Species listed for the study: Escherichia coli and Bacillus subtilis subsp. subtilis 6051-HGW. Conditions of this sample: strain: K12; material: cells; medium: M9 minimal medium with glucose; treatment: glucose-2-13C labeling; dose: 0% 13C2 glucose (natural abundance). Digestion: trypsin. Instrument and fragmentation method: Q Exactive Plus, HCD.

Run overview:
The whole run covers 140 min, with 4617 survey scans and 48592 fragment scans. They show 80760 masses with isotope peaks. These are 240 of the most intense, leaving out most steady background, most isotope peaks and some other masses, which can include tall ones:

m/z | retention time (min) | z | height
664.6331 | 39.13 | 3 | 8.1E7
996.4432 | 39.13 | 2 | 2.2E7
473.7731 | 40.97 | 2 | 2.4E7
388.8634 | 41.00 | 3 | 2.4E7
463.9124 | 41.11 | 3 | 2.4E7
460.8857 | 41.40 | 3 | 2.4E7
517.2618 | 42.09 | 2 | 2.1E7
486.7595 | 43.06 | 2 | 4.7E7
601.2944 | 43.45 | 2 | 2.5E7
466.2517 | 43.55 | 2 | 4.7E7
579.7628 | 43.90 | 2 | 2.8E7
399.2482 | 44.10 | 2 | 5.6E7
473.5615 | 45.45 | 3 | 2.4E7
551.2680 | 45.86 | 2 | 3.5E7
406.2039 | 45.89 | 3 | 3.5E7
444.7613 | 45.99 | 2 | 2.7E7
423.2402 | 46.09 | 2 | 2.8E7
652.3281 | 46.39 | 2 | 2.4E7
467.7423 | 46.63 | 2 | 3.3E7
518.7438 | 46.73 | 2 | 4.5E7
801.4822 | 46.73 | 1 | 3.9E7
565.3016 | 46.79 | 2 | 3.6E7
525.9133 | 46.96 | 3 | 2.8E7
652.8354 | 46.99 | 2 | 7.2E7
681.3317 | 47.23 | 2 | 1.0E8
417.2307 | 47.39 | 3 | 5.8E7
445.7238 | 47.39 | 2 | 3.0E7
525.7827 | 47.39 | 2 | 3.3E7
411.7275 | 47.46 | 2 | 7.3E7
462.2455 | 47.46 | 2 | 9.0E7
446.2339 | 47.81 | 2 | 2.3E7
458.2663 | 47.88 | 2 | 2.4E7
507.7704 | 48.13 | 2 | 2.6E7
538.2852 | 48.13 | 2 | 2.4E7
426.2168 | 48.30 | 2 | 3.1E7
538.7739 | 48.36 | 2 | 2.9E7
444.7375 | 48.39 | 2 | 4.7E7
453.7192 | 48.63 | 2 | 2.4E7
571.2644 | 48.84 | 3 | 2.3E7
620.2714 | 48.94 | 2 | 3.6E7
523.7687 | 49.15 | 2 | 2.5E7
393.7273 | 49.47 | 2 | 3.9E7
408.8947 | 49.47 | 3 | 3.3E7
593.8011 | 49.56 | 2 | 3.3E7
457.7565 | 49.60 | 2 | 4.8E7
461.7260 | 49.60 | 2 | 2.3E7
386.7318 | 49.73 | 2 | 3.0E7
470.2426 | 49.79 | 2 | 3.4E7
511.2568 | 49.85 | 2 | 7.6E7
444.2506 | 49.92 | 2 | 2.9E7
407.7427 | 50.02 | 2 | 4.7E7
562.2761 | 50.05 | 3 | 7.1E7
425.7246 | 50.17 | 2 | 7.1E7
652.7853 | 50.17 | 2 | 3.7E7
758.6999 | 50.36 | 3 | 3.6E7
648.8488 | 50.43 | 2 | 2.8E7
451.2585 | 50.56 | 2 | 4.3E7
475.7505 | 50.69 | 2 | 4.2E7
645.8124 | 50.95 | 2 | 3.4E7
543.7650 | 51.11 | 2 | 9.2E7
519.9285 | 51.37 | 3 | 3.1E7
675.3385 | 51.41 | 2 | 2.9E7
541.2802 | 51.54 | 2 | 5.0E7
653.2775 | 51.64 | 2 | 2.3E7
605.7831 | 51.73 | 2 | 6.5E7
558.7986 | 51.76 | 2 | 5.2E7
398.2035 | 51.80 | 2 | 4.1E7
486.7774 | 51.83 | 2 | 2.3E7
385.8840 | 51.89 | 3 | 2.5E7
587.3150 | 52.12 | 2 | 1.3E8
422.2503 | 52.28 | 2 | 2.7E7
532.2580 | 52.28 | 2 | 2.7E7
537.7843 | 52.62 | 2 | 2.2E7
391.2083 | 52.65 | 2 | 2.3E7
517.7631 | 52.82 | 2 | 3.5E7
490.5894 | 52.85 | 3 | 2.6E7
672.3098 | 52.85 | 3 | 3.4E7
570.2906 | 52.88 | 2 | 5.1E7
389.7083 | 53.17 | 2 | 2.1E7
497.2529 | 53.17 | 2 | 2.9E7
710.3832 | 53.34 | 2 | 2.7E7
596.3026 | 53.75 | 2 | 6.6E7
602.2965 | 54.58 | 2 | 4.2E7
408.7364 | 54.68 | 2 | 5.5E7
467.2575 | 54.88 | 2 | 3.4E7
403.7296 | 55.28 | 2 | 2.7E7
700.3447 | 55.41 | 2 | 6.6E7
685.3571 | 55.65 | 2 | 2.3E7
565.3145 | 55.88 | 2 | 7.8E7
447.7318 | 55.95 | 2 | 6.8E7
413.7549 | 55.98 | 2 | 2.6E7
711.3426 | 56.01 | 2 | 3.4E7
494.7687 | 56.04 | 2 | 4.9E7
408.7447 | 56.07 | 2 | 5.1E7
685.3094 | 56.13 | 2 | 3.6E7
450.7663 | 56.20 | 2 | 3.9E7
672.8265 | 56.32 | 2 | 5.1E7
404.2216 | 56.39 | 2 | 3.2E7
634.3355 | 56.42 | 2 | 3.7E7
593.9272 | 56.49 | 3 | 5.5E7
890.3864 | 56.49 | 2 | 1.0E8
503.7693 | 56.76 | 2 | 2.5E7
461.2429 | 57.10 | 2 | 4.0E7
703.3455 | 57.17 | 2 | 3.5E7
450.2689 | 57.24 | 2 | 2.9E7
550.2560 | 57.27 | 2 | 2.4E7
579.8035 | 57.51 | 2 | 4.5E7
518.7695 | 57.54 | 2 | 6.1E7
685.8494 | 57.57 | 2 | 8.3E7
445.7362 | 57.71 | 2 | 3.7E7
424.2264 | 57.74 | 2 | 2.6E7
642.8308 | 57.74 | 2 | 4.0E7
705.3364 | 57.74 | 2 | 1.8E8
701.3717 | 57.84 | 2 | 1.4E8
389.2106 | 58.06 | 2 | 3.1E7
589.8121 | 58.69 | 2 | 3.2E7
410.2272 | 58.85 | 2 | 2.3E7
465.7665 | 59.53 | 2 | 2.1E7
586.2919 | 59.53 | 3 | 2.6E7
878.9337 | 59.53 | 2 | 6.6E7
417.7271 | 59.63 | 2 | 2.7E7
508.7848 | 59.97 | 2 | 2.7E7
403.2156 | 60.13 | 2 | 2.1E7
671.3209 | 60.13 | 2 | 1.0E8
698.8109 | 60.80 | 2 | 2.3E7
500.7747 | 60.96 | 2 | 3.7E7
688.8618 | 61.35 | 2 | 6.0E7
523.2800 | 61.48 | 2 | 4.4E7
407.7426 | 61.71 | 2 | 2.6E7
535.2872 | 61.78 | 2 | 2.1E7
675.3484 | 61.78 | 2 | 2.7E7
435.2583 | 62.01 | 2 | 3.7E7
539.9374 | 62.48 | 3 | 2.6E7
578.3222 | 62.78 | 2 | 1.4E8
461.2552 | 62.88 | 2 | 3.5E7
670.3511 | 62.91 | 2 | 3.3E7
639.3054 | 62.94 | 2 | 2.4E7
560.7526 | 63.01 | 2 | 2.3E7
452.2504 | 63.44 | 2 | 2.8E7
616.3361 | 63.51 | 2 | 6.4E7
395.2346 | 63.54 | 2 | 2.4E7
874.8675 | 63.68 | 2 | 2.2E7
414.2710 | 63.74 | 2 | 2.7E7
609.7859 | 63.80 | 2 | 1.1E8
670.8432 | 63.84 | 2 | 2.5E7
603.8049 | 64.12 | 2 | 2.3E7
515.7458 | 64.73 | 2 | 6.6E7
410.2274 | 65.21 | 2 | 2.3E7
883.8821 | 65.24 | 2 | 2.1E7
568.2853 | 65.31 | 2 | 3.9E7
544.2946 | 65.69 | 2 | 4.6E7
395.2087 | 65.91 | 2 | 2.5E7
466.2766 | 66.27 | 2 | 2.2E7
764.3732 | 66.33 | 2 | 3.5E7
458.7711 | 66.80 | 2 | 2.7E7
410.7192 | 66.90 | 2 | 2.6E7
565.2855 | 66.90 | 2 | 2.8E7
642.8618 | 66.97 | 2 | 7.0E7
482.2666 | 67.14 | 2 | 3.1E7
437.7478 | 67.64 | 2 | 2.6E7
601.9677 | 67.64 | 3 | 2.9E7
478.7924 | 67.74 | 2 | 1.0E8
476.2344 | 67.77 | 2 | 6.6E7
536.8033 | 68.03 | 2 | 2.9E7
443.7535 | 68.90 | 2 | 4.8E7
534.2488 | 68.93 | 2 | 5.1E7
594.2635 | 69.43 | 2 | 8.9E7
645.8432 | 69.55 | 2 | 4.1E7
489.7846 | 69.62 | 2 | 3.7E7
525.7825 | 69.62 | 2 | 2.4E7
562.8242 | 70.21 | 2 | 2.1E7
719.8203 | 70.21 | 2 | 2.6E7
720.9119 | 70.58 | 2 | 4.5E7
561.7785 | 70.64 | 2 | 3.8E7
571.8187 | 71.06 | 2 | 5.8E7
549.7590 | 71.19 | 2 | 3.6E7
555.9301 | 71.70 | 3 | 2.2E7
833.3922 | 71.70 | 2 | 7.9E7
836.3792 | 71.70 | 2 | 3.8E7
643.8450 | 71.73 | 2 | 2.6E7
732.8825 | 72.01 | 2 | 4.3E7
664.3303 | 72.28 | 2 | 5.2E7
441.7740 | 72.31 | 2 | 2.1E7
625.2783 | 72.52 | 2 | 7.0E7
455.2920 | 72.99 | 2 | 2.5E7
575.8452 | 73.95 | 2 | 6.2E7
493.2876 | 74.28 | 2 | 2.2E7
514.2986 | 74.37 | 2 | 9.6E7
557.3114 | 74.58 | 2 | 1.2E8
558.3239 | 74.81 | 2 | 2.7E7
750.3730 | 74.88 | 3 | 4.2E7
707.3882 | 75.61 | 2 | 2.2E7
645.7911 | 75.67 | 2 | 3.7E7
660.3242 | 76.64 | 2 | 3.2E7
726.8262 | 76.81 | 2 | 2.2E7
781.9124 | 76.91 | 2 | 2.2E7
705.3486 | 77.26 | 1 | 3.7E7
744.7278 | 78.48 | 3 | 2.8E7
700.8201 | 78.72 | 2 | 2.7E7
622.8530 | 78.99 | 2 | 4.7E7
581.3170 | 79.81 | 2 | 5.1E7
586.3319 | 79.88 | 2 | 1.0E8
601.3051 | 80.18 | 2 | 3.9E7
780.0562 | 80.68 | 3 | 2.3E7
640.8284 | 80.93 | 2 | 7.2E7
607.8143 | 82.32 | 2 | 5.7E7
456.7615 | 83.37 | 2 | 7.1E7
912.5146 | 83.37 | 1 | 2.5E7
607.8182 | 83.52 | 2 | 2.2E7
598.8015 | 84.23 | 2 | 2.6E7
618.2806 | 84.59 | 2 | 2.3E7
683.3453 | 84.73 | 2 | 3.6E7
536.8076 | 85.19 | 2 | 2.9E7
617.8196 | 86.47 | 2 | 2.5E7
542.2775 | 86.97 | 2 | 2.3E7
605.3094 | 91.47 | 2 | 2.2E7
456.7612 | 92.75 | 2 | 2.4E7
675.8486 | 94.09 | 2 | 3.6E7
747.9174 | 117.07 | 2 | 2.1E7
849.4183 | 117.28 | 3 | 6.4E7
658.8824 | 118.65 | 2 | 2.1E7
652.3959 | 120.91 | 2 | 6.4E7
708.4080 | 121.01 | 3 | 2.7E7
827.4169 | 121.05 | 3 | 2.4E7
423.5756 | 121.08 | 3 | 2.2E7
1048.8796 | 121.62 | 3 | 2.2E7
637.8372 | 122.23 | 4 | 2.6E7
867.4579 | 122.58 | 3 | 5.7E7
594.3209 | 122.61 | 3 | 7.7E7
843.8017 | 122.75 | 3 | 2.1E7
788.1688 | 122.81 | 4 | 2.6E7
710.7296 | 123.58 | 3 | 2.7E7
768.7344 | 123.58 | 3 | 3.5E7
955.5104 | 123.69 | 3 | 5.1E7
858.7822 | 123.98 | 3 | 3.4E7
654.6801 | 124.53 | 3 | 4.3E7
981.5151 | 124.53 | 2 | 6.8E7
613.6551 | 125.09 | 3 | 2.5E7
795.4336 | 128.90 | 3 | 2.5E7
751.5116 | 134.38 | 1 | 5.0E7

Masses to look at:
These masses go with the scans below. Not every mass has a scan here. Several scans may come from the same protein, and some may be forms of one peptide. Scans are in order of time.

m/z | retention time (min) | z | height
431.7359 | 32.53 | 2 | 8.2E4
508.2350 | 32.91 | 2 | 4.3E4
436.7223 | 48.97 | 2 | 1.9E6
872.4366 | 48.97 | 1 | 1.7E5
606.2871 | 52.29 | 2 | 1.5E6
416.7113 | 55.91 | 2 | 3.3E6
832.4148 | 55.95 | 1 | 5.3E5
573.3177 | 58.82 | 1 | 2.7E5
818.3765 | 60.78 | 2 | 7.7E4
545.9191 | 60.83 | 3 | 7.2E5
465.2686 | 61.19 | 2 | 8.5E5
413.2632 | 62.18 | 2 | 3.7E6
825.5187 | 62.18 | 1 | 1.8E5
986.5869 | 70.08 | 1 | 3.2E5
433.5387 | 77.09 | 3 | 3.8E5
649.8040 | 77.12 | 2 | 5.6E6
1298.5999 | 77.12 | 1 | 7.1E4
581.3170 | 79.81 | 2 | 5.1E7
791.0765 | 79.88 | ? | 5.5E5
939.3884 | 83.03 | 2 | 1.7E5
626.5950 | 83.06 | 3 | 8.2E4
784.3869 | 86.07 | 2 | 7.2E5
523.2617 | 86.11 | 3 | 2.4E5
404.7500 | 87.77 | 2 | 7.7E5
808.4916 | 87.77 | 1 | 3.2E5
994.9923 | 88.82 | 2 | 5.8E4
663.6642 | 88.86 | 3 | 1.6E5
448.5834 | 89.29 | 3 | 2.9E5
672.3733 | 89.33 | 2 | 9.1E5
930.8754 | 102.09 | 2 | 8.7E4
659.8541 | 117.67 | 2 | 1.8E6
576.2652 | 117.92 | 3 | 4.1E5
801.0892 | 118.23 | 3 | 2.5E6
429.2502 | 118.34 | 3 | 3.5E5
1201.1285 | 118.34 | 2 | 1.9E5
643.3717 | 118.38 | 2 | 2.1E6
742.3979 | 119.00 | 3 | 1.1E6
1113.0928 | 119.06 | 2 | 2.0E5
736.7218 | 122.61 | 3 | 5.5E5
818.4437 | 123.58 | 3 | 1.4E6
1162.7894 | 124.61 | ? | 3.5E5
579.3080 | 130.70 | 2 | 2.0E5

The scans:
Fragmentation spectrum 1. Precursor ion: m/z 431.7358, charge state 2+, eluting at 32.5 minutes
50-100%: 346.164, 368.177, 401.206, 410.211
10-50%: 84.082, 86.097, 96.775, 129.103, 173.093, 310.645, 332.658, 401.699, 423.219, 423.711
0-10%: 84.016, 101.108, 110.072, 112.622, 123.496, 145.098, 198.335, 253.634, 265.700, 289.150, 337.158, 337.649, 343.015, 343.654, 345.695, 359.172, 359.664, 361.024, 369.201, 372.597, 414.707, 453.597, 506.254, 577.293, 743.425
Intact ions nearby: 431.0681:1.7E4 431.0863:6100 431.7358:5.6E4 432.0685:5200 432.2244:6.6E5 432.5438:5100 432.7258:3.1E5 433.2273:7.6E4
Sequence: TAIAHHGR
Probability: 99%
Could also be: none
What each peak is:
| m/z | ion |
|---|---|
| 423.219 | precursor-NH3²⁺ |
| 86.097 | L/I immonium |
| 173.093 | b2 |
| 577.293 | y5 |
| 145.098 | a2 |
| 369.201 | y3 |
| 345.695 | y6²⁺ |
| 253.634 | y4²⁺ |
| 110.072 | H immonium |
| 289.150 | y5²⁺ |

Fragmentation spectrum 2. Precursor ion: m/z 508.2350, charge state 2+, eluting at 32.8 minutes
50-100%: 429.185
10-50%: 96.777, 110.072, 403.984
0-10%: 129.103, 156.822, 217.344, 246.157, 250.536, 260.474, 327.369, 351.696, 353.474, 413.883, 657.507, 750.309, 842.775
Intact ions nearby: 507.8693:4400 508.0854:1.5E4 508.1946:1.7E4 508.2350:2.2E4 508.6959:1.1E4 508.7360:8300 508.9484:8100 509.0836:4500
Sequence: HKEDMEAR
Probability: 90%
Could also be: none
What each peak is:
| m/z | ion |
|---|---|
| 110.072 | H immonium |
| 750.309 | y6 |
| 246.157 | y2 |

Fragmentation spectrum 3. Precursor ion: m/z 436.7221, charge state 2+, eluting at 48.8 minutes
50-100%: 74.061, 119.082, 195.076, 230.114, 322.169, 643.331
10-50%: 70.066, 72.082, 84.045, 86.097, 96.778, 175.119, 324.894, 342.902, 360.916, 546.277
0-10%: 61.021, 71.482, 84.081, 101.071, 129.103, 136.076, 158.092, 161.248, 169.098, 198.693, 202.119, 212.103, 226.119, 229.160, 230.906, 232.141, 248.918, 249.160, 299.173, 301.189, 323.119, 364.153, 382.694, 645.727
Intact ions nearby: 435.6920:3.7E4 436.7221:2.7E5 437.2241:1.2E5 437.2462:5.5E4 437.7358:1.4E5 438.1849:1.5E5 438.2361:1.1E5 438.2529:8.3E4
Sequence: TQPGAWGR
Probability: 98%
Could also be: none
What each peak is:
| m/z | ion |
|---|---|
| 74.061 | a1 |
| 643.331 | y6 |
| 322.169 | y6²⁺ |
| 230.114 | b2 |
| 70.066 | P immonium |
| 546.277 | y5 |
| 84.045 | Q-NH3 immonium |
| 175.119 | y1 |
| 212.103 | b2-H2O |
| 101.071 | Q immonium |
| 202.119 | a2 |
| 299.173 | a3 |
| 226.119 | int(QP) |
| 232.141 | y2 |
| 158.092 | y1-NH3 |

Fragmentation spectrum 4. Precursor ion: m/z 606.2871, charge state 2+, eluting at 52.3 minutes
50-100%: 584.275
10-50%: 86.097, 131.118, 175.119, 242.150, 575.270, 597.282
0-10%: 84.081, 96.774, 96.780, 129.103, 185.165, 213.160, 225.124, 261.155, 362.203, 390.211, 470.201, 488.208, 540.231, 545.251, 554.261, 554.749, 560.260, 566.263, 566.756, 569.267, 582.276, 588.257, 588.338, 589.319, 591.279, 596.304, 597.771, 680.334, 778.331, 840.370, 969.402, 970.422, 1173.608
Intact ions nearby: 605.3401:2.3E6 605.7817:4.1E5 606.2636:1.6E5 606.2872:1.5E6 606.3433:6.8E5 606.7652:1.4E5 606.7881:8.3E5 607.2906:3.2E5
Sequence: unidentified

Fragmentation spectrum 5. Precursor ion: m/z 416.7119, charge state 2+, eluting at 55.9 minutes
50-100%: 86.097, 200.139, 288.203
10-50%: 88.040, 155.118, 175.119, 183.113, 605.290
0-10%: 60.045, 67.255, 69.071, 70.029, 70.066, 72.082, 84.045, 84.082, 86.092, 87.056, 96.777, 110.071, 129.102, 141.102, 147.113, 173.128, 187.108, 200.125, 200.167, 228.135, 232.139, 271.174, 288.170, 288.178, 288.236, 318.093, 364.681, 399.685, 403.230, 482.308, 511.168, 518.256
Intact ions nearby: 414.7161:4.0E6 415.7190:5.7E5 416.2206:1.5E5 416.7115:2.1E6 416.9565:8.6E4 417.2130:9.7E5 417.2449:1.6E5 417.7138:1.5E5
Sequence: NISDDLR
Probability: 99%
Could also be: none
What each peak is:
| m/z | ion |
|---|---|
| 200.139 | a2 |
| 288.203 | y2 |
| 86.097 | L/I immonium |
| 605.290 | y5 |
| 88.040 | D immonium |
| 175.119 | y1 |
| 228.135 | b2 |
| 403.230 | y3 |
| 518.256 | y4 |
| 87.056 | a1 |
| 318.093 | int(SDD) |
| 60.045 | S immonium |
| 271.174 | y2-NH3 |

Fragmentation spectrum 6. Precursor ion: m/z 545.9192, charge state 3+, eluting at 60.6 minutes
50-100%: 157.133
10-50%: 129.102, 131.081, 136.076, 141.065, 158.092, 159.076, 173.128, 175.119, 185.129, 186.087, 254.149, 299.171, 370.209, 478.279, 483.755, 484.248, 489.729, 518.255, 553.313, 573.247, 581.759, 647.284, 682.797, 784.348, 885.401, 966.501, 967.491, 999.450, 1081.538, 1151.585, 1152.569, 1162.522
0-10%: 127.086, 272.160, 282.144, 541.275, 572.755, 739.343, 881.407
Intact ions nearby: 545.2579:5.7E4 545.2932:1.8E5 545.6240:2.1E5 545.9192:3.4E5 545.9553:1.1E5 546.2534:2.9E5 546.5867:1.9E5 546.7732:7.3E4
Sequence: ASLAMYNTHEEVDR
Probability: 99%
Could also be: none
What each peak is:
| m/z | ion |
|---|---|
| 157.133 | int(LA-CO) |
| 581.759 | y9²⁺ |
| 185.129 | int(LA) |
| 647.284 | y10²⁺ |
| 682.797 | y11²⁺ |
| 175.119 | y1 |
| 136.076 | Y immonium |
| 254.149 | b3-H2O |
| 784.348 | y6 |
| 999.450 | y8 |
| 158.092 | y1-NH3 |
| 885.401 | y7 |
| 159.076 | b2 |
| 1162.522 | y9 |
| 141.065 | b2-H2O |
| 518.255 | y4 |
| 131.081 | a2 |
| 573.247 | y9-NH3²⁺ |
| 272.160 | b3 |
| 572.755 | y9-H2O²⁺ |
| 739.343 | y12²⁺ |

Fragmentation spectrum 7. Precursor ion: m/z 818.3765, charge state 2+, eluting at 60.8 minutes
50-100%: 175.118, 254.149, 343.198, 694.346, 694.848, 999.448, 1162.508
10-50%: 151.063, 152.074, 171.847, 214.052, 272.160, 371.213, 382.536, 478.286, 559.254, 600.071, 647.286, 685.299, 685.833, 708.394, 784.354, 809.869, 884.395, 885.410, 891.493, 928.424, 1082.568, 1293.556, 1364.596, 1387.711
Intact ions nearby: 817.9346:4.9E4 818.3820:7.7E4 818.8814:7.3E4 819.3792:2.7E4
The same neutral mass as scan 6, at another charge and at about the same time. Recurring here: that scan's b3, y1, y6, y7, y8, y9 and y10²⁺.
Sequence: ASLAMYNTHEEVDR
Probability: 99%
Could also be: none
What each peak is:
| m/z | ion |
|---|---|
| 1162.508 | y9 |
| 254.149 | b3-H2O |
| 343.198 | b4 |
| 175.118 | y1 |
| 999.448 | y8 |
| 1364.596 | y11 |
| 1293.556 | y10 |
| 272.160 | b3 |
| 647.286 | y10²⁺ |
| 885.410 | y7 |
| 784.354 | y6 |
| 809.869 | precursor-NH3²⁺ |

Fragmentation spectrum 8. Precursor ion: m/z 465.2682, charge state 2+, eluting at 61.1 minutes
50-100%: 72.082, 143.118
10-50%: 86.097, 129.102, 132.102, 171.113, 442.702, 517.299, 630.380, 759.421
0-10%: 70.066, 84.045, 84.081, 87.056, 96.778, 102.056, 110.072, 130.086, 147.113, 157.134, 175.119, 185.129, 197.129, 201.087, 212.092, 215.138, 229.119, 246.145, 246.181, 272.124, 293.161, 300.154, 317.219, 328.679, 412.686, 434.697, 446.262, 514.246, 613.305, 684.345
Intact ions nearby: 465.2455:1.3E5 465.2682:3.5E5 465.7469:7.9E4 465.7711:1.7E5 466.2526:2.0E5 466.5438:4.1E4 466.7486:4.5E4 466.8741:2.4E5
Sequence: AVEIAEAVK
Probability: 99%
Could also be: none
What each peak is:
| m/z | ion |
|---|---|
| 143.118 | a2 |
| 72.082 | V immonium |
| 86.097 | L/I immonium |
| 171.113 | b2 |
| 517.299 | y5 |
| 759.421 | y7 |
| 630.380 | y6 |
| 129.102 | y1-H2O |
| 317.219 | y3 |
| 147.113 | y1 |
| 157.134 | int(IA-CO) |
| 246.181 | y2 |
| 446.262 | y4 |
| 84.081 | K-NH3 immonium |
| 185.129 | int(IA) |
| 229.119 | int(VE) |
| 300.154 | b3 |
| 272.124 | int(AEA) |
| 130.086 | y1-NH3 |
| 201.087 | int(AE) |
| 84.045 | E-H2O immonium |
| 102.056 | E immonium |

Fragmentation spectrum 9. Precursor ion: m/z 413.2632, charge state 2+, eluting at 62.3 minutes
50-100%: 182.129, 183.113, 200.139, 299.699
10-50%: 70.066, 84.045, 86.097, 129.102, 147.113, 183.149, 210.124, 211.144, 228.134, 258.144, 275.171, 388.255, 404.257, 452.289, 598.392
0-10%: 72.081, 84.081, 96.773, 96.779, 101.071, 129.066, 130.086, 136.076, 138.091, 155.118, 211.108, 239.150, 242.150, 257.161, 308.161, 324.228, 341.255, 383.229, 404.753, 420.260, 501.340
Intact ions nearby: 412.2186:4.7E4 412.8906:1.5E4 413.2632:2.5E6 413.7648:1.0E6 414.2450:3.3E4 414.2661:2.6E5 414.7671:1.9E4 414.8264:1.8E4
Sequence: QVPILQK
Probability: 99%
Could also be: none
What each peak is:
| m/z | ion |
|---|---|
| 200.139 | a2 |
| 299.699 | y5²⁺ |
| 70.066 | P immonium |
| 598.392 | y5 |
| 388.255 | y3 |
| 210.124 | b2-H2O |
| 183.149 | int(PI-CO) |
| 404.257 | precursor-H2O²⁺ |
| 129.102 | y1-H2O |
| 211.144 | int(PI) |
| 228.134 | b2 |
| 86.097 | L/I immonium |
| 147.113 | y1 |
| 258.144 | y2-NH3 |
| 452.289 | int(PILQ) |
| 275.171 | y2 |
| 84.045 | Q-NH3 immonium |
| 72.081 | V immonium |
| 84.081 | K-NH3 immonium |
| 324.228 | int(PIL) |
| 101.071 | a1 |
| 242.150 | int(LQ) |
| 501.340 | y4 |
| 211.108 | b2-NH3 |
| 130.086 | y1-NH3 |
| 257.161 | y2-H2O |
| 420.260 | b4-H2O |
| 308.161 | b3-NH3 |
| 404.753 | precursor-NH3²⁺ |

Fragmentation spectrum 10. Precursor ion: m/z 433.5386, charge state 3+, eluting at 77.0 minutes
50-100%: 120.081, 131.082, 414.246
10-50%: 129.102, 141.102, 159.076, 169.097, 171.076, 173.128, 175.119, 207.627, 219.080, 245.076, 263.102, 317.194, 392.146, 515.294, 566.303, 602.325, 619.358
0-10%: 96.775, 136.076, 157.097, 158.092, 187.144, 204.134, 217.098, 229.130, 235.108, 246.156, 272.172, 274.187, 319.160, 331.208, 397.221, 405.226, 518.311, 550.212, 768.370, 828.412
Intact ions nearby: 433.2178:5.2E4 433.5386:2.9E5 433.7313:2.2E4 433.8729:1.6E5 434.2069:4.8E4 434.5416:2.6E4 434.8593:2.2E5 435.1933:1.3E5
Sequence: SAFDEFSTPAAR
Probability: 99%
Could also be: none
What each peak is:
| m/z | ion |
|---|---|
| 414.246 | y4 |
| 120.081 | F immonium |
| 131.082 | a2 |
| 207.627 | y4²⁺ |
| 175.119 | y1 |
| 263.102 | int(FD) |
| 159.076 | b2 |
| 392.146 | int(FDE) |
| 245.076 | int(DE) |
| 169.097 | int(PA) |
| 317.194 | y3 |
| 141.102 | int(PA-CO) |
| 602.325 | y6 |
| 515.294 | y5 |
| 246.156 | y2 |
| 235.108 | int(FS) |
| 217.098 | int(FS-H2O) |
| 550.212 | b5 |
| 397.221 | y4-NH3 |
| 229.130 | y2-NH3 |
| 158.092 | y1-NH3 |

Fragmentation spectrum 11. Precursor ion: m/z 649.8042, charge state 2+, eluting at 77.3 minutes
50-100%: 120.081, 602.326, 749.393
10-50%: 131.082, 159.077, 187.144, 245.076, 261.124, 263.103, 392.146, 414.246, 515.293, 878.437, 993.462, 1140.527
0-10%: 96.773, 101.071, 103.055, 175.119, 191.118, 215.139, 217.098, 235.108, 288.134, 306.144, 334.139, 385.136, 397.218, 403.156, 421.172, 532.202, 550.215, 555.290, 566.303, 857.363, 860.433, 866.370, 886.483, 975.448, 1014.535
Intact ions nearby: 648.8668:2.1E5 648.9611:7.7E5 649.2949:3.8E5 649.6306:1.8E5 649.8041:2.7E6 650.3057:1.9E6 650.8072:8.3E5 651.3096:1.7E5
The same neutral mass as scan 10, in a different charge state and at about the same time. Shared peaks include scan 10's b2, b5, y1, y4, y5 and y6.
Sequence: SAFDEFSTPAAR
Probability: 99%
Could also be: none
What each peak is:
| m/z | ion |
|---|---|
| 120.081 | F immonium |
| 749.393 | y7 |
| 602.326 | y6 |
| 414.246 | y4 |
| 993.462 | y9 |
| 878.437 | y8 |
| 131.082 | a2 |
| 263.103 | int(FD) |
| 515.293 | y5 |
| 392.146 | int(FDE) |
| 159.077 | b2 |
| 1140.527 | y10 |
| 245.076 | int(DE) |
| 421.172 | b4 |
| 175.119 | y1 |
| 550.215 | b5 |
| 235.108 | int(FS) |
| 306.144 | b3 |
| 532.202 | b5-H2O |
| 860.433 | y8-H2O |
| 397.218 | y4-NH3 |
| 975.448 | y9-H2O |
| 288.134 | b3-H2O |
| 217.098 | int(FS-H2O) |
| 334.139 | int(AFD) |

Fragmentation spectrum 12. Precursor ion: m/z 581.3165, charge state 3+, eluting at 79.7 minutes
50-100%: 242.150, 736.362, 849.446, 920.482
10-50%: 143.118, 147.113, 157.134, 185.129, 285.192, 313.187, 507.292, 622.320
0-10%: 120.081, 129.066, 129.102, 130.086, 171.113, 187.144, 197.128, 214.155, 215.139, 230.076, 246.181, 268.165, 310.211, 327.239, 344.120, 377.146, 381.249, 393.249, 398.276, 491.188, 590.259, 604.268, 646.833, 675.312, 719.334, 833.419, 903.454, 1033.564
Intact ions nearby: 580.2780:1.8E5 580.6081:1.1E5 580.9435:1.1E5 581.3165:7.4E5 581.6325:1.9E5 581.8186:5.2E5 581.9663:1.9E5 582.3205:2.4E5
Sequence: no confident match
Part of the spectrum fits: AGIALNDNFVK, charge 2, m/z 581.32; its peaks: b2 129.066, y1 147.113, b3 242.150, y2 246.181, b4 313.187, y3 393.249, y4 507.292, y5 622.320, y6 736.362, y7 849.446, y8 920.482, y9 1033.564

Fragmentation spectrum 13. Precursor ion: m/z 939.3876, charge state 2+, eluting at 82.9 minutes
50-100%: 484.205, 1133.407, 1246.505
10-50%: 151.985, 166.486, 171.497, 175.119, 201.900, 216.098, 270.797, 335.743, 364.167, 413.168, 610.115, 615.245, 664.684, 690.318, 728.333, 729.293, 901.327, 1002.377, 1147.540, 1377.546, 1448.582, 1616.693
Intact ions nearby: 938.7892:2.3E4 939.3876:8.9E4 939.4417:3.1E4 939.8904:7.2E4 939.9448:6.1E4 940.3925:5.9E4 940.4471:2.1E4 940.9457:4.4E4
Sequence: QSVDAMLMTGDSYDC(cam)GK
Probability: 99%
Could also be: none
What each peak is:
| m/z | ion |
|---|---|
| 1133.407 | y10 |
| 1246.505 | y11 |
| 484.205 | b5-NH3 |
| 1002.377 | y9 |
| 729.293 | y6 |
| 1377.546 | y12 |
| 901.327 | y8 |
| 413.168 | b4-NH3 |
| 364.167 | y3 |
| 1448.582 | y13 |
| 216.098 | b2 |
| 728.333 | b7-NH3 |
| 615.245 | b6-NH3 |

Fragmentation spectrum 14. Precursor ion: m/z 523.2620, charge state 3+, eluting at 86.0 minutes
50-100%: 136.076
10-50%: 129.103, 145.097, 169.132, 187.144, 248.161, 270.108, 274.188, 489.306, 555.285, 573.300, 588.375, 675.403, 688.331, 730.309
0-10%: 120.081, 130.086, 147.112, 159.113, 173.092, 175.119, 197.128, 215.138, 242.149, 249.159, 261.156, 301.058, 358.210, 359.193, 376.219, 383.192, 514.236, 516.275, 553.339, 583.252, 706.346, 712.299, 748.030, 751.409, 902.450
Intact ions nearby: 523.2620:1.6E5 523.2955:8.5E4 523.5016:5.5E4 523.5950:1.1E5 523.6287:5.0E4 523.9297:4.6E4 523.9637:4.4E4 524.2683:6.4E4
Sequence: MPGDLSEYSVIQTK
Probability: 99%
Could also be: none
What each peak is:
| m/z | ion |
|---|---|
| 136.076 | Y immonium |
| 675.403 | y6 |
| 129.103 | y1-H2O |
| 489.306 | y4 |
| 270.108 | int(PGD) |
| 730.309 | b7 |
| 248.161 | y2 |
| 588.375 | y5 |
| 376.219 | y3 |
| 242.149 | int(IQ) |
| 359.193 | y3-NH3 |
| 147.112 | y1 |
| 583.252 | b6-H2O |
| 358.210 | y3-H2O |
| 514.236 | b5 |
| 712.299 | b7-H2O |
| 130.086 | y1-NH3 |
| 383.192 | int(PGDL) |

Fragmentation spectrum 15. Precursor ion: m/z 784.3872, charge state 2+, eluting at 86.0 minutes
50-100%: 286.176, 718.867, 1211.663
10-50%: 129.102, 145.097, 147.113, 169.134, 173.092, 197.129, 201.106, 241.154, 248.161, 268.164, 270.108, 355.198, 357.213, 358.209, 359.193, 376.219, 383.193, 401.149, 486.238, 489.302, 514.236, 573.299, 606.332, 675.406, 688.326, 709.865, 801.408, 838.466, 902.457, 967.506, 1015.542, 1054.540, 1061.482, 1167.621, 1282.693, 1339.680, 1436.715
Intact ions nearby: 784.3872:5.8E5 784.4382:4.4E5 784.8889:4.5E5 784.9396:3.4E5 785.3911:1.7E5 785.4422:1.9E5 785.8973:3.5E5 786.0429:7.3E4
The same neutral mass as scan 14, in a different charge state and at about the same time. The peaks in common include scan 14's b5, y1, y2, y3, y4 and y6.
Sequence: MPGDLSEYSVIQTK
Probability: 99%
Could also be: none
What each peak is:
| m/z | ion |
|---|---|
| 718.867 | y13²⁺ |
| 1054.540 | y9 |
| 270.108 | int(PGD) |
| 248.161 | y2 |
| 1339.680 | y12 |
| 383.193 | int(PGDL) |
| 489.302 | y4 |
| 401.149 | b4 |
| 838.466 | y7 |
| 1167.621 | y10 |
| 675.406 | y6 |
| 967.506 | y8 |
| 376.219 | y3 |
| 1436.715 | y13 |
| 201.106 | a2 |
| 147.113 | y1 |
| 359.193 | y3-NH3 |
| 709.865 | y13-H2O²⁺ |
| 514.236 | b5 |
| 129.102 | y1-H2O |
| 358.209 | y3-H2O |
| 486.238 | a5 |
Likely interfering peptide: TAIAPVITIDGPSGAGK, charge 2, m/z 784.44; its peaks: b2 173.092, b3 286.176, b4 357.213, y7 573.299, y8 688.326, y9 801.408, y10 902.457, y11 1015.542, y13 1211.663, y14 1282.693

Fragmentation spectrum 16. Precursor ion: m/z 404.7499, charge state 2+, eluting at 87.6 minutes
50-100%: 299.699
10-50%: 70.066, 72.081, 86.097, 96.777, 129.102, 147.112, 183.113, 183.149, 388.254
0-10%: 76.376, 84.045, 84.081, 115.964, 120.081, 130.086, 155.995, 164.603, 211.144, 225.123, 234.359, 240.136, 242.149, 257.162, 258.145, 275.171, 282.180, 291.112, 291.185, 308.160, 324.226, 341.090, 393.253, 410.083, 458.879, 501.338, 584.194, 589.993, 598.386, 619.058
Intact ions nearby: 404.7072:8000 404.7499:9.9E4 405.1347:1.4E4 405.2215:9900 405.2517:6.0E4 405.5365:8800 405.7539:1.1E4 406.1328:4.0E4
Against scan 9, this peptide measures about 17.03 Da lighter. Shared peaks include that scan's y1, y2, y3, y4, y5 and y5²⁺.
Sequence: (pyro)-QVPILQK
Probability: 99%
Could also be: none
What each peak is:
| m/z | ion |
|---|---|
| 299.699 | y5²⁺ |
| 183.113 | a2 |
| 70.066 | P immonium |
| 183.149 | int(PI-CO) |
| 388.254 | y3 |
| 72.081 | V immonium |
| 86.097 | L/I immonium |
| 129.102 | y1-H2O |
| 147.112 | y1 |
| 84.081 | K-NH3 immonium |
| 258.145 | y2-NH3 |
| 275.171 | y2 |
| 211.144 | int(PI) |
| 501.338 | y4 |
| 598.386 | y5 |
| 324.226 | int(PIL) |
| 308.160 | b3 |
| 242.149 | int(LQ) |
| 130.086 | y1-NH3 |
| 291.185 | y5-NH3²⁺ |
| 257.162 | y2-H2O |
| 84.045 | a1 |

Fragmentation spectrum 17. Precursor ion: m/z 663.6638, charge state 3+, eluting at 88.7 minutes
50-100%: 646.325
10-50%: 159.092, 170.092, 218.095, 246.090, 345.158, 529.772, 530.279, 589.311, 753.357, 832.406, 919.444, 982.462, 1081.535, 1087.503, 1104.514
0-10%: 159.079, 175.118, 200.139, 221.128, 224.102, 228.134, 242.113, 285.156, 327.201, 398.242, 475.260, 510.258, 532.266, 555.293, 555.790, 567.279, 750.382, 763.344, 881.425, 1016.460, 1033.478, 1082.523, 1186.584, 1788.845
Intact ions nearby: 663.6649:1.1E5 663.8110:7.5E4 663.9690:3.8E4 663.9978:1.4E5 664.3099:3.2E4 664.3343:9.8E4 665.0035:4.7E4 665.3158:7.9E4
Sequence: GTTEGINLVANSWGNSNVR
Probability: 99%
Could also be: none
What each peak is:
| m/z | ion |
|---|---|
| 646.325 | y6 |
| 159.092 | W immonium |
| 832.406 | y7 |
| 919.444 | y8 |
| 589.311 | y5 |
| 1104.514 | y10 |
| 1087.503 | y10-NH3 |
| 228.134 | int(IN) |
| 475.260 | y4 |
| 1033.478 | y9 |
| 327.201 | int(NLV) |
| 175.118 | y1 |
| 242.113 | b3-H2O |
| 1016.460 | y9-NH3 |
| 200.139 | int(IN-CO) |
| 285.156 | int(GIN) |
| 159.079 | b2 |
Likely interfering peptide: NMVTQWGFSEK, charge 2, m/z 663.81; its peaks: b2 246.090, b3 345.158, y4 510.258, y5 567.279, y6 753.357, y8 982.462, y9 1081.535

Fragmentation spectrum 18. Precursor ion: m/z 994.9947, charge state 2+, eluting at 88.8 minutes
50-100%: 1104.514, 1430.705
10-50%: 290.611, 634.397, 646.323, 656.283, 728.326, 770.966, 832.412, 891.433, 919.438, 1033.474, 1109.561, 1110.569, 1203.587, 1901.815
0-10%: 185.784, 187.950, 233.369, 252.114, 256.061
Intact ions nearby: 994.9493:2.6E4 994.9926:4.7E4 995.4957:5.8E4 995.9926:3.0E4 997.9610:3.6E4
Same neutral mass as scan 17, at another charge and at about the same time. The peaks in common include scan 17's y6, y7, y8, y9 and y10.
Sequence: GTTEGINLVANSWGNSNVR
Probability: 90%
Could also be: none
What each peak is:
| m/z | ion |
|---|---|
| 1104.514 | y10 |
| 1430.705 | y13 |
| 1203.587 | y11 |
| 646.323 | y6 |
| 919.438 | y8 |
| 656.283 | b7-NH3 |
| 1033.474 | y9 |
| 832.412 | y7 |

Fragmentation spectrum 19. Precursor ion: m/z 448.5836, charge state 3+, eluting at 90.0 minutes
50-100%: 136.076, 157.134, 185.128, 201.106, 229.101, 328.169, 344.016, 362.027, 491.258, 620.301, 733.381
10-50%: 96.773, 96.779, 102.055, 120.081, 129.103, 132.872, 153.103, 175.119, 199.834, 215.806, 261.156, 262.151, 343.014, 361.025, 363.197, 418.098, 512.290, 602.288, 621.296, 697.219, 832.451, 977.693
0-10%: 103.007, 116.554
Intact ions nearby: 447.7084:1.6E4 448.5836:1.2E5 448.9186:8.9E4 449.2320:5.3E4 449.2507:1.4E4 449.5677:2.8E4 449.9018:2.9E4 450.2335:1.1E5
Sequence: ALVPMVIEQTSR
Probability: 99%
Could also be: none
What each peak is:
| m/z | ion |
|---|---|
| 620.301 | y5 |
| 229.101 | int(PM) |
| 185.128 | b2 |
| 157.134 | a2 |
| 328.169 | int(VPM) |
| 733.381 | y6 |
| 201.106 | int(PM-CO) |
| 491.258 | y4 |
| 363.197 | y3 |
| 832.451 | y7 |
| 175.119 | y1 |
| 602.288 | y5-H2O |
| 512.290 | b5 |
| 102.055 | E immonium |
| 262.151 | y2 |

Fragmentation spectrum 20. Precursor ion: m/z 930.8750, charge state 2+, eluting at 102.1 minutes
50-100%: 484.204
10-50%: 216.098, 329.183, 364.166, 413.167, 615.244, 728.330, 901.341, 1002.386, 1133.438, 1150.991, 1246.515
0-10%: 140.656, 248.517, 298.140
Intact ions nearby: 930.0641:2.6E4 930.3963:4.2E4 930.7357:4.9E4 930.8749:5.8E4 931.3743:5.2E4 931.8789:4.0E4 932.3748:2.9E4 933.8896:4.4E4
Relative to scan 13, the neutral mass is about 17.03 Da lighter. The peaks in common include that scan's y3, y8, y9 and y11.
Sequence: (pyro)-QSVDAMLMTGDSYDC(cam)GK
Probability: 99%
Could also be: none
What each peak is:
| m/z | ion |
|---|---|
| 484.204 | b5 |
| 413.167 | b4 |
| 1002.386 | y9 |
| 1246.515 | y11 |
| 615.244 | b6 |
| 1133.438 | y10 |
| 728.330 | b7 |
| 901.341 | y8 |
| 364.166 | y3 |
| 298.140 | b3 |

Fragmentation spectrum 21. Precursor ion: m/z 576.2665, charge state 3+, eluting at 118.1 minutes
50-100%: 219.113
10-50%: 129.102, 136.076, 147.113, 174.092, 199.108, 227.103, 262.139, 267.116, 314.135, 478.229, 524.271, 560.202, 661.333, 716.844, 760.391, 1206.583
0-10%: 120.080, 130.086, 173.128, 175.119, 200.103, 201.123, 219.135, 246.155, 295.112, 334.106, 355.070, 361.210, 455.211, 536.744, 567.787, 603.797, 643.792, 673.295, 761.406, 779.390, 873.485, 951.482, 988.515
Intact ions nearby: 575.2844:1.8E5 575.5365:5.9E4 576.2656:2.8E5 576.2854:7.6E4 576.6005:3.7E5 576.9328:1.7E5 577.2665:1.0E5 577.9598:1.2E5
Sequence: YMPESMDIVHYVDK
Probability: 99%
Could also be: none
What each peak is:
| m/z | ion |
|---|---|
| 267.116 | a2 |
| 136.076 | Y immonium |
| 199.108 | int(PE-CO) |
| 227.103 | int(PE) |
| 661.333 | y5 |
| 1206.583 | y10 |
| 262.139 | y2 |
| 716.844 | y12²⁺ |
| 314.135 | int(PES) |
| 147.113 | y1 |
| 478.229 | y12³⁺ |
| 129.102 | y1-H2O |
| 524.271 | y4 |
| 560.202 | int(PESMD) |
| 988.515 | y8 |
| 130.086 | y1-NH3 |
| 361.210 | y3 |
| 873.485 | y7 |
| 295.112 | b2 |
| 603.797 | y10²⁺ |
| 334.106 | int(SMD) |

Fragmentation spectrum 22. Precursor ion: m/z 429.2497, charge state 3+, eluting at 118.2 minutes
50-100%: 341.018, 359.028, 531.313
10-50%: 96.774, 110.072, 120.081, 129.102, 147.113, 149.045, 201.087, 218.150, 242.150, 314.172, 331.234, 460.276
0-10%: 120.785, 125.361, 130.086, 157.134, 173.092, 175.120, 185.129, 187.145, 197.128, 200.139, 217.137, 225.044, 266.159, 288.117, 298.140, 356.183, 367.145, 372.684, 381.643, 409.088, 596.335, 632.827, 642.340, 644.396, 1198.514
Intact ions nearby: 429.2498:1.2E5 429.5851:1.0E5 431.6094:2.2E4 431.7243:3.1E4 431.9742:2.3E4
Sequence: IQLTDAIAELAK
Probability: 99%
Could also be: none
What each peak is:
| m/z | ion |
|---|---|
| 531.313 | y5 |
| 129.102 | y1-H2O |
| 242.150 | b2 |
| 147.113 | y1 |
| 218.150 | y2 |
| 460.276 | y4 |
| 331.234 | y3 |
| 314.172 | int(IAE) |
| 130.086 | y1-NH3 |
| 644.396 | y6 |
| 266.159 | y5²⁺ |
| 642.340 | b6 |
| 200.139 | y2-H2O |
| 288.117 | int(TDA) |

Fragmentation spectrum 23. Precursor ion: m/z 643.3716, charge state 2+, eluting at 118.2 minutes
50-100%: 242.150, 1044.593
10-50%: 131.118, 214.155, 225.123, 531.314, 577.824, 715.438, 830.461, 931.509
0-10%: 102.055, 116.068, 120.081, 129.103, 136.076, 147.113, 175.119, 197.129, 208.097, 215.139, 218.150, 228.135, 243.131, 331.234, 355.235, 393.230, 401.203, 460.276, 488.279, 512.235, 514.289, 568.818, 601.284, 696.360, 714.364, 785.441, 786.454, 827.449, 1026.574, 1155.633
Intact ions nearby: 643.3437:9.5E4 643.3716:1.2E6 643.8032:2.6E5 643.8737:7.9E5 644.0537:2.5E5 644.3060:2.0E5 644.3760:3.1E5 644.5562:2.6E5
Same neutral mass as scan 22, in a different charge state and at about the same time. Shared peaks include that scan's b2, y1, y2, y3, y4 and y5.
Sequence: IQLTDAIAELAK
Probability: 99%
Could also be: none
What each peak is:
| m/z | ion |
|---|---|
| 242.150 | b2 |
| 1044.593 | y10 |
| 931.509 | y9 |
| 225.123 | b2-NH3 |
| 531.314 | y5 |
| 577.824 | y11-H2O²⁺ |
| 830.461 | y8 |
| 715.438 | y7 |
| 214.155 | a2 |
| 331.234 | y3 |
| 355.235 | b3 |
| 1155.633 | y11-NH3 |
| 460.276 | y4 |
| 147.113 | y1 |
| 215.139 | int(LT) |
| 197.129 | int(LT-H2O) |
| 401.203 | int(LTDA) |
| 218.150 | y2 |
| 514.289 | y5-NH3 |
| 1026.574 | y10-H2O |
| 129.103 | y1-H2O |
| 102.055 | E immonium |

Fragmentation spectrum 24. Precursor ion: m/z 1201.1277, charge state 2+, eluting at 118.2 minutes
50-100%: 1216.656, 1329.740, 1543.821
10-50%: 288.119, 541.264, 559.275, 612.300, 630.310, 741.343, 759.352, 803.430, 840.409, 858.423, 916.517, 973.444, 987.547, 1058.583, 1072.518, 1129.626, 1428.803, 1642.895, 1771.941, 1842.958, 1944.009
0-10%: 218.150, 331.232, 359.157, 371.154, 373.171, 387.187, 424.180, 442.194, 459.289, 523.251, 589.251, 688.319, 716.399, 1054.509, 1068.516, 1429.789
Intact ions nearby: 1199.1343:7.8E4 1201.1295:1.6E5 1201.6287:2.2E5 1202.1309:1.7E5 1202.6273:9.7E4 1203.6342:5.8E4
Sequence: AVSEATAEVDVISAAALSEQQLAK
Probability: 99%
Could also be: none
What each peak is:
| m/z | ion |
|---|---|
| 1216.656 | y12 |
| 1329.740 | y13 |
| 1543.821 | y15 |
| 803.430 | y7 |
| 1642.895 | y16 |
| 1058.583 | y10 |
| 987.547 | y9 |
| 1129.626 | y11 |
| 1771.941 | y17 |
| 759.352 | b8 |
| 916.517 | y8 |
| 973.444 | b10 |
| 1072.518 | b11 |
| 741.343 | b8-H2O |
| 612.300 | b7-H2O |
| 1428.803 | y14 |
| 1842.958 | y18 |
| 858.423 | b9 |
| 1944.009 | y19 |
| 559.275 | b6 |
| 630.310 | b7 |
| 288.119 | int(SEA) |
| 541.264 | b6-H2O |
| 840.409 | b9-H2O |
| 716.399 | y6 |
| 331.232 | y3 |
| 459.289 | y4 |
| 1054.509 | b11-H2O |
| 218.150 | y2 |
| 373.171 | int(EATA) |
| 387.187 | b4 |

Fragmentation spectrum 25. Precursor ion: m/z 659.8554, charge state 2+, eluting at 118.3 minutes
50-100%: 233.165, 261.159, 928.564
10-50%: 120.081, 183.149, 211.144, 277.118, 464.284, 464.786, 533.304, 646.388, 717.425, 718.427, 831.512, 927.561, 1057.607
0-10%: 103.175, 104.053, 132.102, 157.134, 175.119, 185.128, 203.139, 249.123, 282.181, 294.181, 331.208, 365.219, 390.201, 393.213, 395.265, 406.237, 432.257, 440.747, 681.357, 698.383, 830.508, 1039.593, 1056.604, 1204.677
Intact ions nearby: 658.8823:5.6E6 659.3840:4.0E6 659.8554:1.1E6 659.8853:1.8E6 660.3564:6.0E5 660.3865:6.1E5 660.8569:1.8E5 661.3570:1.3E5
Sequence: QTQINLLSSMAI
Probability: 90%
Could also be: none
What each peak is:
| m/z | ion |
|---|---|
| 104.053 | M immonium |
| 698.383 | b6 |
| 203.139 | y2 |
| 681.357 | b6-NH3 |
| 132.102 | y1 |
| 185.128 | y2-H2O |
Likely interfering peptide: IFEPLALTTGVR, charge 2, m/z 658.88; its peaks: y1 175.119, b2 261.159, y3 331.208, b3 390.201, y4 432.257, y5 533.304, y6 646.388, y7 717.425, y8 830.508, y9 927.561, y10 1056.604

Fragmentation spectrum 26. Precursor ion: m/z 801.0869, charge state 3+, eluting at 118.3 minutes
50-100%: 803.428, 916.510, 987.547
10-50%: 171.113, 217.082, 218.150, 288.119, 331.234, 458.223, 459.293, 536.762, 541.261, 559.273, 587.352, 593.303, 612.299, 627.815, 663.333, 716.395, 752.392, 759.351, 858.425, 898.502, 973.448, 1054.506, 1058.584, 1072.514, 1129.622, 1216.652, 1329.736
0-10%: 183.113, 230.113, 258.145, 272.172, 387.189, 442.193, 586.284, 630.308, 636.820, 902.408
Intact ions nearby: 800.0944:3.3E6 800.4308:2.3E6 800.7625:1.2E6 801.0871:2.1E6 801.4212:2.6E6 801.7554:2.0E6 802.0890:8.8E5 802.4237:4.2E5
The same neutral mass as scan 24, at another charge and at about the same time. The peaks in common include scan 24's y6, y7, y8, y9, y10, y11, y12 and y13.
Sequence: AVSEATAEVDVISAAALSEQQLAK
Probability: 99%
Could also be: none
What each peak is:
| m/z | ion |
|---|---|
| 803.428 | y7 |
| 916.510 | y8 |
| 987.547 | y9 |
| 1216.652 | y12 |
| 1058.584 | y10 |
| 716.395 | y6 |
| 973.448 | b10 |
| 218.150 | y2 |
| 1072.514 | b11 |
| 171.113 | b2 |
| 1129.622 | y11 |
| 288.119 | int(SEA) |
| 459.293 | y4 |
| 331.234 | y3 |
| 587.352 | y5 |
| 759.351 | b8 |
| 858.425 | b9 |
| 458.223 | b5 |
| 612.299 | b7-H2O |
| 217.082 | int(SE) |
| 541.261 | b6-H2O |
| 1329.736 | y13 |
| 1054.506 | b11-H2O |
| 559.273 | b6 |
| 898.502 | y8-H2O |
| 630.308 | b7 |
| 387.189 | b4 |
| 230.113 | int(SAA) |
| 258.145 | b3 |

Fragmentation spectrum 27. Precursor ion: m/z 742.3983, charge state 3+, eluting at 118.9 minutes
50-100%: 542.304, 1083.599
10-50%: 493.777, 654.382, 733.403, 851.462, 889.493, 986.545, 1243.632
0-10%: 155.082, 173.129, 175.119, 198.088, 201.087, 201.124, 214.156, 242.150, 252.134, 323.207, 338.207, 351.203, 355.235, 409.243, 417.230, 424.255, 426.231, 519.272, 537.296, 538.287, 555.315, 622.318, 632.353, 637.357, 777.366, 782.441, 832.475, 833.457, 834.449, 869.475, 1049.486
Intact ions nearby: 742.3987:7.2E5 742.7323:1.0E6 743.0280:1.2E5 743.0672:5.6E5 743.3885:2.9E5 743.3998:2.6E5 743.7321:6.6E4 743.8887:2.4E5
Sequence: QLLAEVQSIC(cam)PPGVTIMNVR
Probability: 99%
Could also be: none
What each peak is:
| m/z | ion |
|---|---|
| 542.304 | y10²⁺ |
| 1083.599 | y10 |
| 986.545 | y9 |
| 733.403 | y6 |
| 1243.632 | y11 |
| 493.777 | y9²⁺ |
| 851.462 | b8-H2O |
| 889.493 | y8 |
| 654.382 | b6 |
| 555.315 | b5 |
| 538.287 | b5-NH3 |
| 519.272 | y4 |
| 173.129 | int(SI-CO) |
| 338.207 | b3-NH3 |
| 622.318 | y11²⁺ |
| 869.475 | b8 |
| 175.119 | y1 |
| 782.441 | b7 |
| 637.357 | b6-NH3 |
| 409.243 | b4-NH3 |
| 832.475 | y7 |
| 632.353 | y5 |
| 155.082 | int(PG) |
| 201.124 | int(SI) |
| 242.150 | b2 |
| 355.235 | b3 |
| 201.087 | int(AE) |
| 252.134 | int(PPG) |
| 214.156 | a2 |
| 351.203 | int(PPGV) |

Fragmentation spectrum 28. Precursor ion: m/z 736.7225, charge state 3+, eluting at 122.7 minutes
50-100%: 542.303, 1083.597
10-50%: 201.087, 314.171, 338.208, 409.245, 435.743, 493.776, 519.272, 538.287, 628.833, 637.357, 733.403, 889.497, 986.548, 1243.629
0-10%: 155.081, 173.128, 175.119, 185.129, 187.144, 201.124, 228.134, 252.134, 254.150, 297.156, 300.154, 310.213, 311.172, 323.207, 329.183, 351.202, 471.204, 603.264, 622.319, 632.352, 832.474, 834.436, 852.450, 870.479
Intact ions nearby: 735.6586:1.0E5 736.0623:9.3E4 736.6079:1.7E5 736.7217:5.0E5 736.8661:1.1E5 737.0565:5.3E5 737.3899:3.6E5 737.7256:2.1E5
Relative to scan 27, the neutral mass is about 17.03 Da lighter. The peaks in common include scan 27's y7, y8, y9, y9²⁺, y10, y10²⁺, y11 and y11²⁺. Moved by the same mass: scan 27's b3 to 338.208, b5 to 538.287, b6 to 637.357, b8 to 852.450.
Sequence: (pyro)-QLLAEVQSIC(cam)PPGVTIMNVR
Probability: 99%
Could also be: none
What each peak is:
| m/z | ion |
|---|---|
| 542.303 | y10²⁺ |
| 1083.597 | y10 |
| 338.208 | b3 |
| 986.548 | y9 |
| 409.245 | b4 |
| 733.403 | y6 |
| 538.287 | b5 |
| 201.087 | int(AE) |
| 1243.629 | y11 |
| 493.776 | y9²⁺ |
| 519.272 | y4 |
| 637.357 | b6 |
| 889.497 | y8 |
| 314.171 | int(LAE) |
| 175.119 | y1 |
| 632.352 | y5 |
| 832.474 | y7 |
| 622.319 | y11²⁺ |
| 310.213 | a3 |
| 834.436 | b8-H2O |
| 351.202 | int(PPGV) |
| 300.154 | int(AEV) |
| 254.150 | int(PGV) |
| 252.134 | int(PPG) |
| 228.134 | int(VQ) |
| 311.172 | int(QSI-H2O) |
| 852.450 | b8 |
| 155.081 | int(PG) |
| 329.183 | int(QSI) |
| 185.129 | int(LA) |
| 173.128 | int(SI-CO) |
| 201.124 | int(SI) |

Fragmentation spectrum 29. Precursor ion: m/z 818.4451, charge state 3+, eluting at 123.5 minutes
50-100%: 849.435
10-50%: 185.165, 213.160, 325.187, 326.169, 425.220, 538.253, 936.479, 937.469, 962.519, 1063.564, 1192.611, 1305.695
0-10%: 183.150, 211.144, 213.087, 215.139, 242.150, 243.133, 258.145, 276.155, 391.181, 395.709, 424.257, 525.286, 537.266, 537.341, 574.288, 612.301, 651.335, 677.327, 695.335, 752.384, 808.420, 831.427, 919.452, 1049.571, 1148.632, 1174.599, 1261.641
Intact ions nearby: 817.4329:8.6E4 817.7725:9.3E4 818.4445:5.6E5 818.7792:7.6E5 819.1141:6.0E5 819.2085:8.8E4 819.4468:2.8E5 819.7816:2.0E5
Sequence: VIPLNPDGTLQLETLPTLFDEK
Probability: 99%
Could also be: none
What each peak is:
| m/z | ion |
|---|---|
| 849.435 | y7 |
| 325.187 | int(PLN) |
| 185.165 | a2 |
| 1063.564 | y9 |
| 1192.611 | y10 |
| 538.253 | y4 |
| 962.519 | y8 |
| 326.169 | y5²⁺ |
| 213.160 | b2 |
| 425.220 | y7²⁺ |
| 1305.695 | y11 |
| 612.301 | int(PDGTLQ) |
| 211.144 | int(IP) |
| 574.288 | int(PTLFD) |
| 183.150 | int(IP-CO) |
| 391.181 | y3 |
| 276.155 | y2 |
| 242.150 | int(LQ) |
| 1148.632 | b11 |
| 651.335 | y5 |
| 243.133 | int(LE) |
| 752.384 | y6 |
| 831.427 | y7-H2O |
| 537.341 | b5 |
| 258.145 | y2-H2O |
| 537.266 | int(PLNPD) |
| 215.139 | int(TL) |
| 213.087 | int(PD) |
| 1174.599 | y10-H2O |

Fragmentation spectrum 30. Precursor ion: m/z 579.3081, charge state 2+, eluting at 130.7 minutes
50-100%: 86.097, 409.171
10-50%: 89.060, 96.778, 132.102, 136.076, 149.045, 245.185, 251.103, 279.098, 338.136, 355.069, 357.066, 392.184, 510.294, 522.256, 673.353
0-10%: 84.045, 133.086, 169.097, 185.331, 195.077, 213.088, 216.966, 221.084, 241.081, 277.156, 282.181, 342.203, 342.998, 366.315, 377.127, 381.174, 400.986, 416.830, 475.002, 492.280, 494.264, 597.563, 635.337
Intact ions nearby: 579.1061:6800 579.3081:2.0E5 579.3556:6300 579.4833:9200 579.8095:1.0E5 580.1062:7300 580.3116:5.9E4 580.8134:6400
Sequence: (pyro)-QEPALIDYLI
Probability: 99%
Could also be: none
What each peak is:
| m/z | ion |
|---|---|
| 86.097 | L/I immonium |
| 409.171 | b4 |
| 132.102 | y1 |
| 522.256 | b5 |
| 510.294 | int(PALID) |
| 136.076 | Y immonium |
| 338.136 | b3 |
| 279.098 | int(DY) |
| 245.185 | y2 |
| 251.103 | int(DY-CO) |
| 392.184 | int(IDY) |
| 673.353 | int(PALIDY) |
| 635.337 | b6 |
| 494.264 | a5 |
| 282.181 | int(PAL) |
| 169.097 | int(PA) |
| 213.088 | a2 |
| 381.174 | a4 |
| 342.203 | int(LID) |
| 277.156 | int(YL) |
| 84.045 | a1 |
| 241.081 | b2 |

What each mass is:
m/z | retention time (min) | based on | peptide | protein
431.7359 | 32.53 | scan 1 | TAIAHHGR | ydcY
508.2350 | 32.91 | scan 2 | HKEDMEAR | ydcY
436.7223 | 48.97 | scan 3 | TQPGAWGR | galF
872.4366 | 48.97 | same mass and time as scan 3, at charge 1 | TQPGAWGR | galF
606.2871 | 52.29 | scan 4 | no label | -
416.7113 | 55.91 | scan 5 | NISDDLR | grxB
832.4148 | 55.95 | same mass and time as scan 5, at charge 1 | NISDDLR | grxB
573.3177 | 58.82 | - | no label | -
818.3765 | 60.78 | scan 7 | ASLAMYNTHEEVDR | sufS
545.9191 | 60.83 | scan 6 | ASLAMYNTHEEVDR | sufS
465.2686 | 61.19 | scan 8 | AVEIAEAVK | hflX
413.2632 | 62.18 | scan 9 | QVPILQK | grxB
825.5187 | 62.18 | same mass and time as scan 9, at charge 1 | QVPILQK | grxB
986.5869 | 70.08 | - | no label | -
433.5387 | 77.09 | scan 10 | SAFDEFSTPAAR | grxB
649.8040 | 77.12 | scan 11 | SAFDEFSTPAAR | grxB
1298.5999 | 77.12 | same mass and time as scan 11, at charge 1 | SAFDEFSTPAAR | grxB
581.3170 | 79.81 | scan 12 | no label | -
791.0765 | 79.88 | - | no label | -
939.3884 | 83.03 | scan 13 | QSVDAMLMTGDSYDC(cam)GK | galF
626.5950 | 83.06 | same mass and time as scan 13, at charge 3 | QSVDAMLMTGDSYDC(cam)GK | galF
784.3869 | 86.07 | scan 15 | MPGDLSEYSVIQTK | galF
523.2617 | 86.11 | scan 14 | MPGDLSEYSVIQTK | galF
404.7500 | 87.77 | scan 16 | (pyro)-QVPILQK | grxB
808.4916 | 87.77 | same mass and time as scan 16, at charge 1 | (pyro)-QVPILQK | grxB
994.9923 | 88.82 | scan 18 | GTTEGINLVANSWGNSNVR | sufS
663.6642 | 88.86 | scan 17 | GTTEGINLVANSWGNSNVR | sufS
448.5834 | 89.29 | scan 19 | ALVPMVIEQTSR | clpP
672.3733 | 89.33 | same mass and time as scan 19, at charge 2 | ALVPMVIEQTSR | clpP
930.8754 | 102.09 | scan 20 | (pyro)-QSVDAMLMTGDSYDC(cam)GK | galF
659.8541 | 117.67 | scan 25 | QTQINLLSSMAI | grxB
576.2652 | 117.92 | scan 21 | YMPESMDIVHYVDK | grxB
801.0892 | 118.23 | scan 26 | AVSEATAEVDVISAAALSEQQLAK | atpH
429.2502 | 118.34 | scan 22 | IQLTDAIAELAK | galF
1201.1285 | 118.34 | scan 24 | AVSEATAEVDVISAAALSEQQLAK | atpH
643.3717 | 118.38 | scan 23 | IQLTDAIAELAK | galF
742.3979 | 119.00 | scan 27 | QLLAEVQSIC(cam)PPGVTIMNVR | galF
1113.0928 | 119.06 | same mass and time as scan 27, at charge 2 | QLLAEVQSIC(cam)PPGVTIMNVR | galF
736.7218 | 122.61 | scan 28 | (pyro)-QLLAEVQSIC(cam)PPGVTIMNVR | galF
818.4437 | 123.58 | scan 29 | VIPLNPDGTLQLETLPTLFDEK | sufS
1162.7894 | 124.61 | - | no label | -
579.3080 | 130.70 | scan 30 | (pyro)-QEPALIDYLI | hflX

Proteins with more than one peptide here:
- Scans 1 and 2: 2 peptides of Uncharacterized protein YdcY (ydcY, P64457). These scans cover residues 50-57 and 59-66 of its 77 residues.
- Scans 3, 13, 14, 15, 20, 22, 23, 27 and 28: 5 peptides of UTP--glucose-1-phosphate uridylyltransferase (galF, P0AAB7). These scans cover residues 84-103, 167-180, 228-247 and 249-265 of its 297 residues.
- Scans 5, 9, 10, 11, 16, 21 and 25: 5 peptides of Glutaredoxin 2 (grxB, P0AC61). These scans cover residues 47-53, 58-71, 108-119, 146-152 and 204-215 of its 215 residues.
- Scans 6, 7, 17, 18 and 29: 3 peptides of Cysteine desulfurase (sufS, Q7ADI4). These scans cover residues 93-111, 143-164 and 380-393 of its 406 residues.
- Scans 8 and 30: 2 peptides of GTPase HflX (hflX, P25519). These scans cover residues 63-71 and 417-426 of its 426 residues.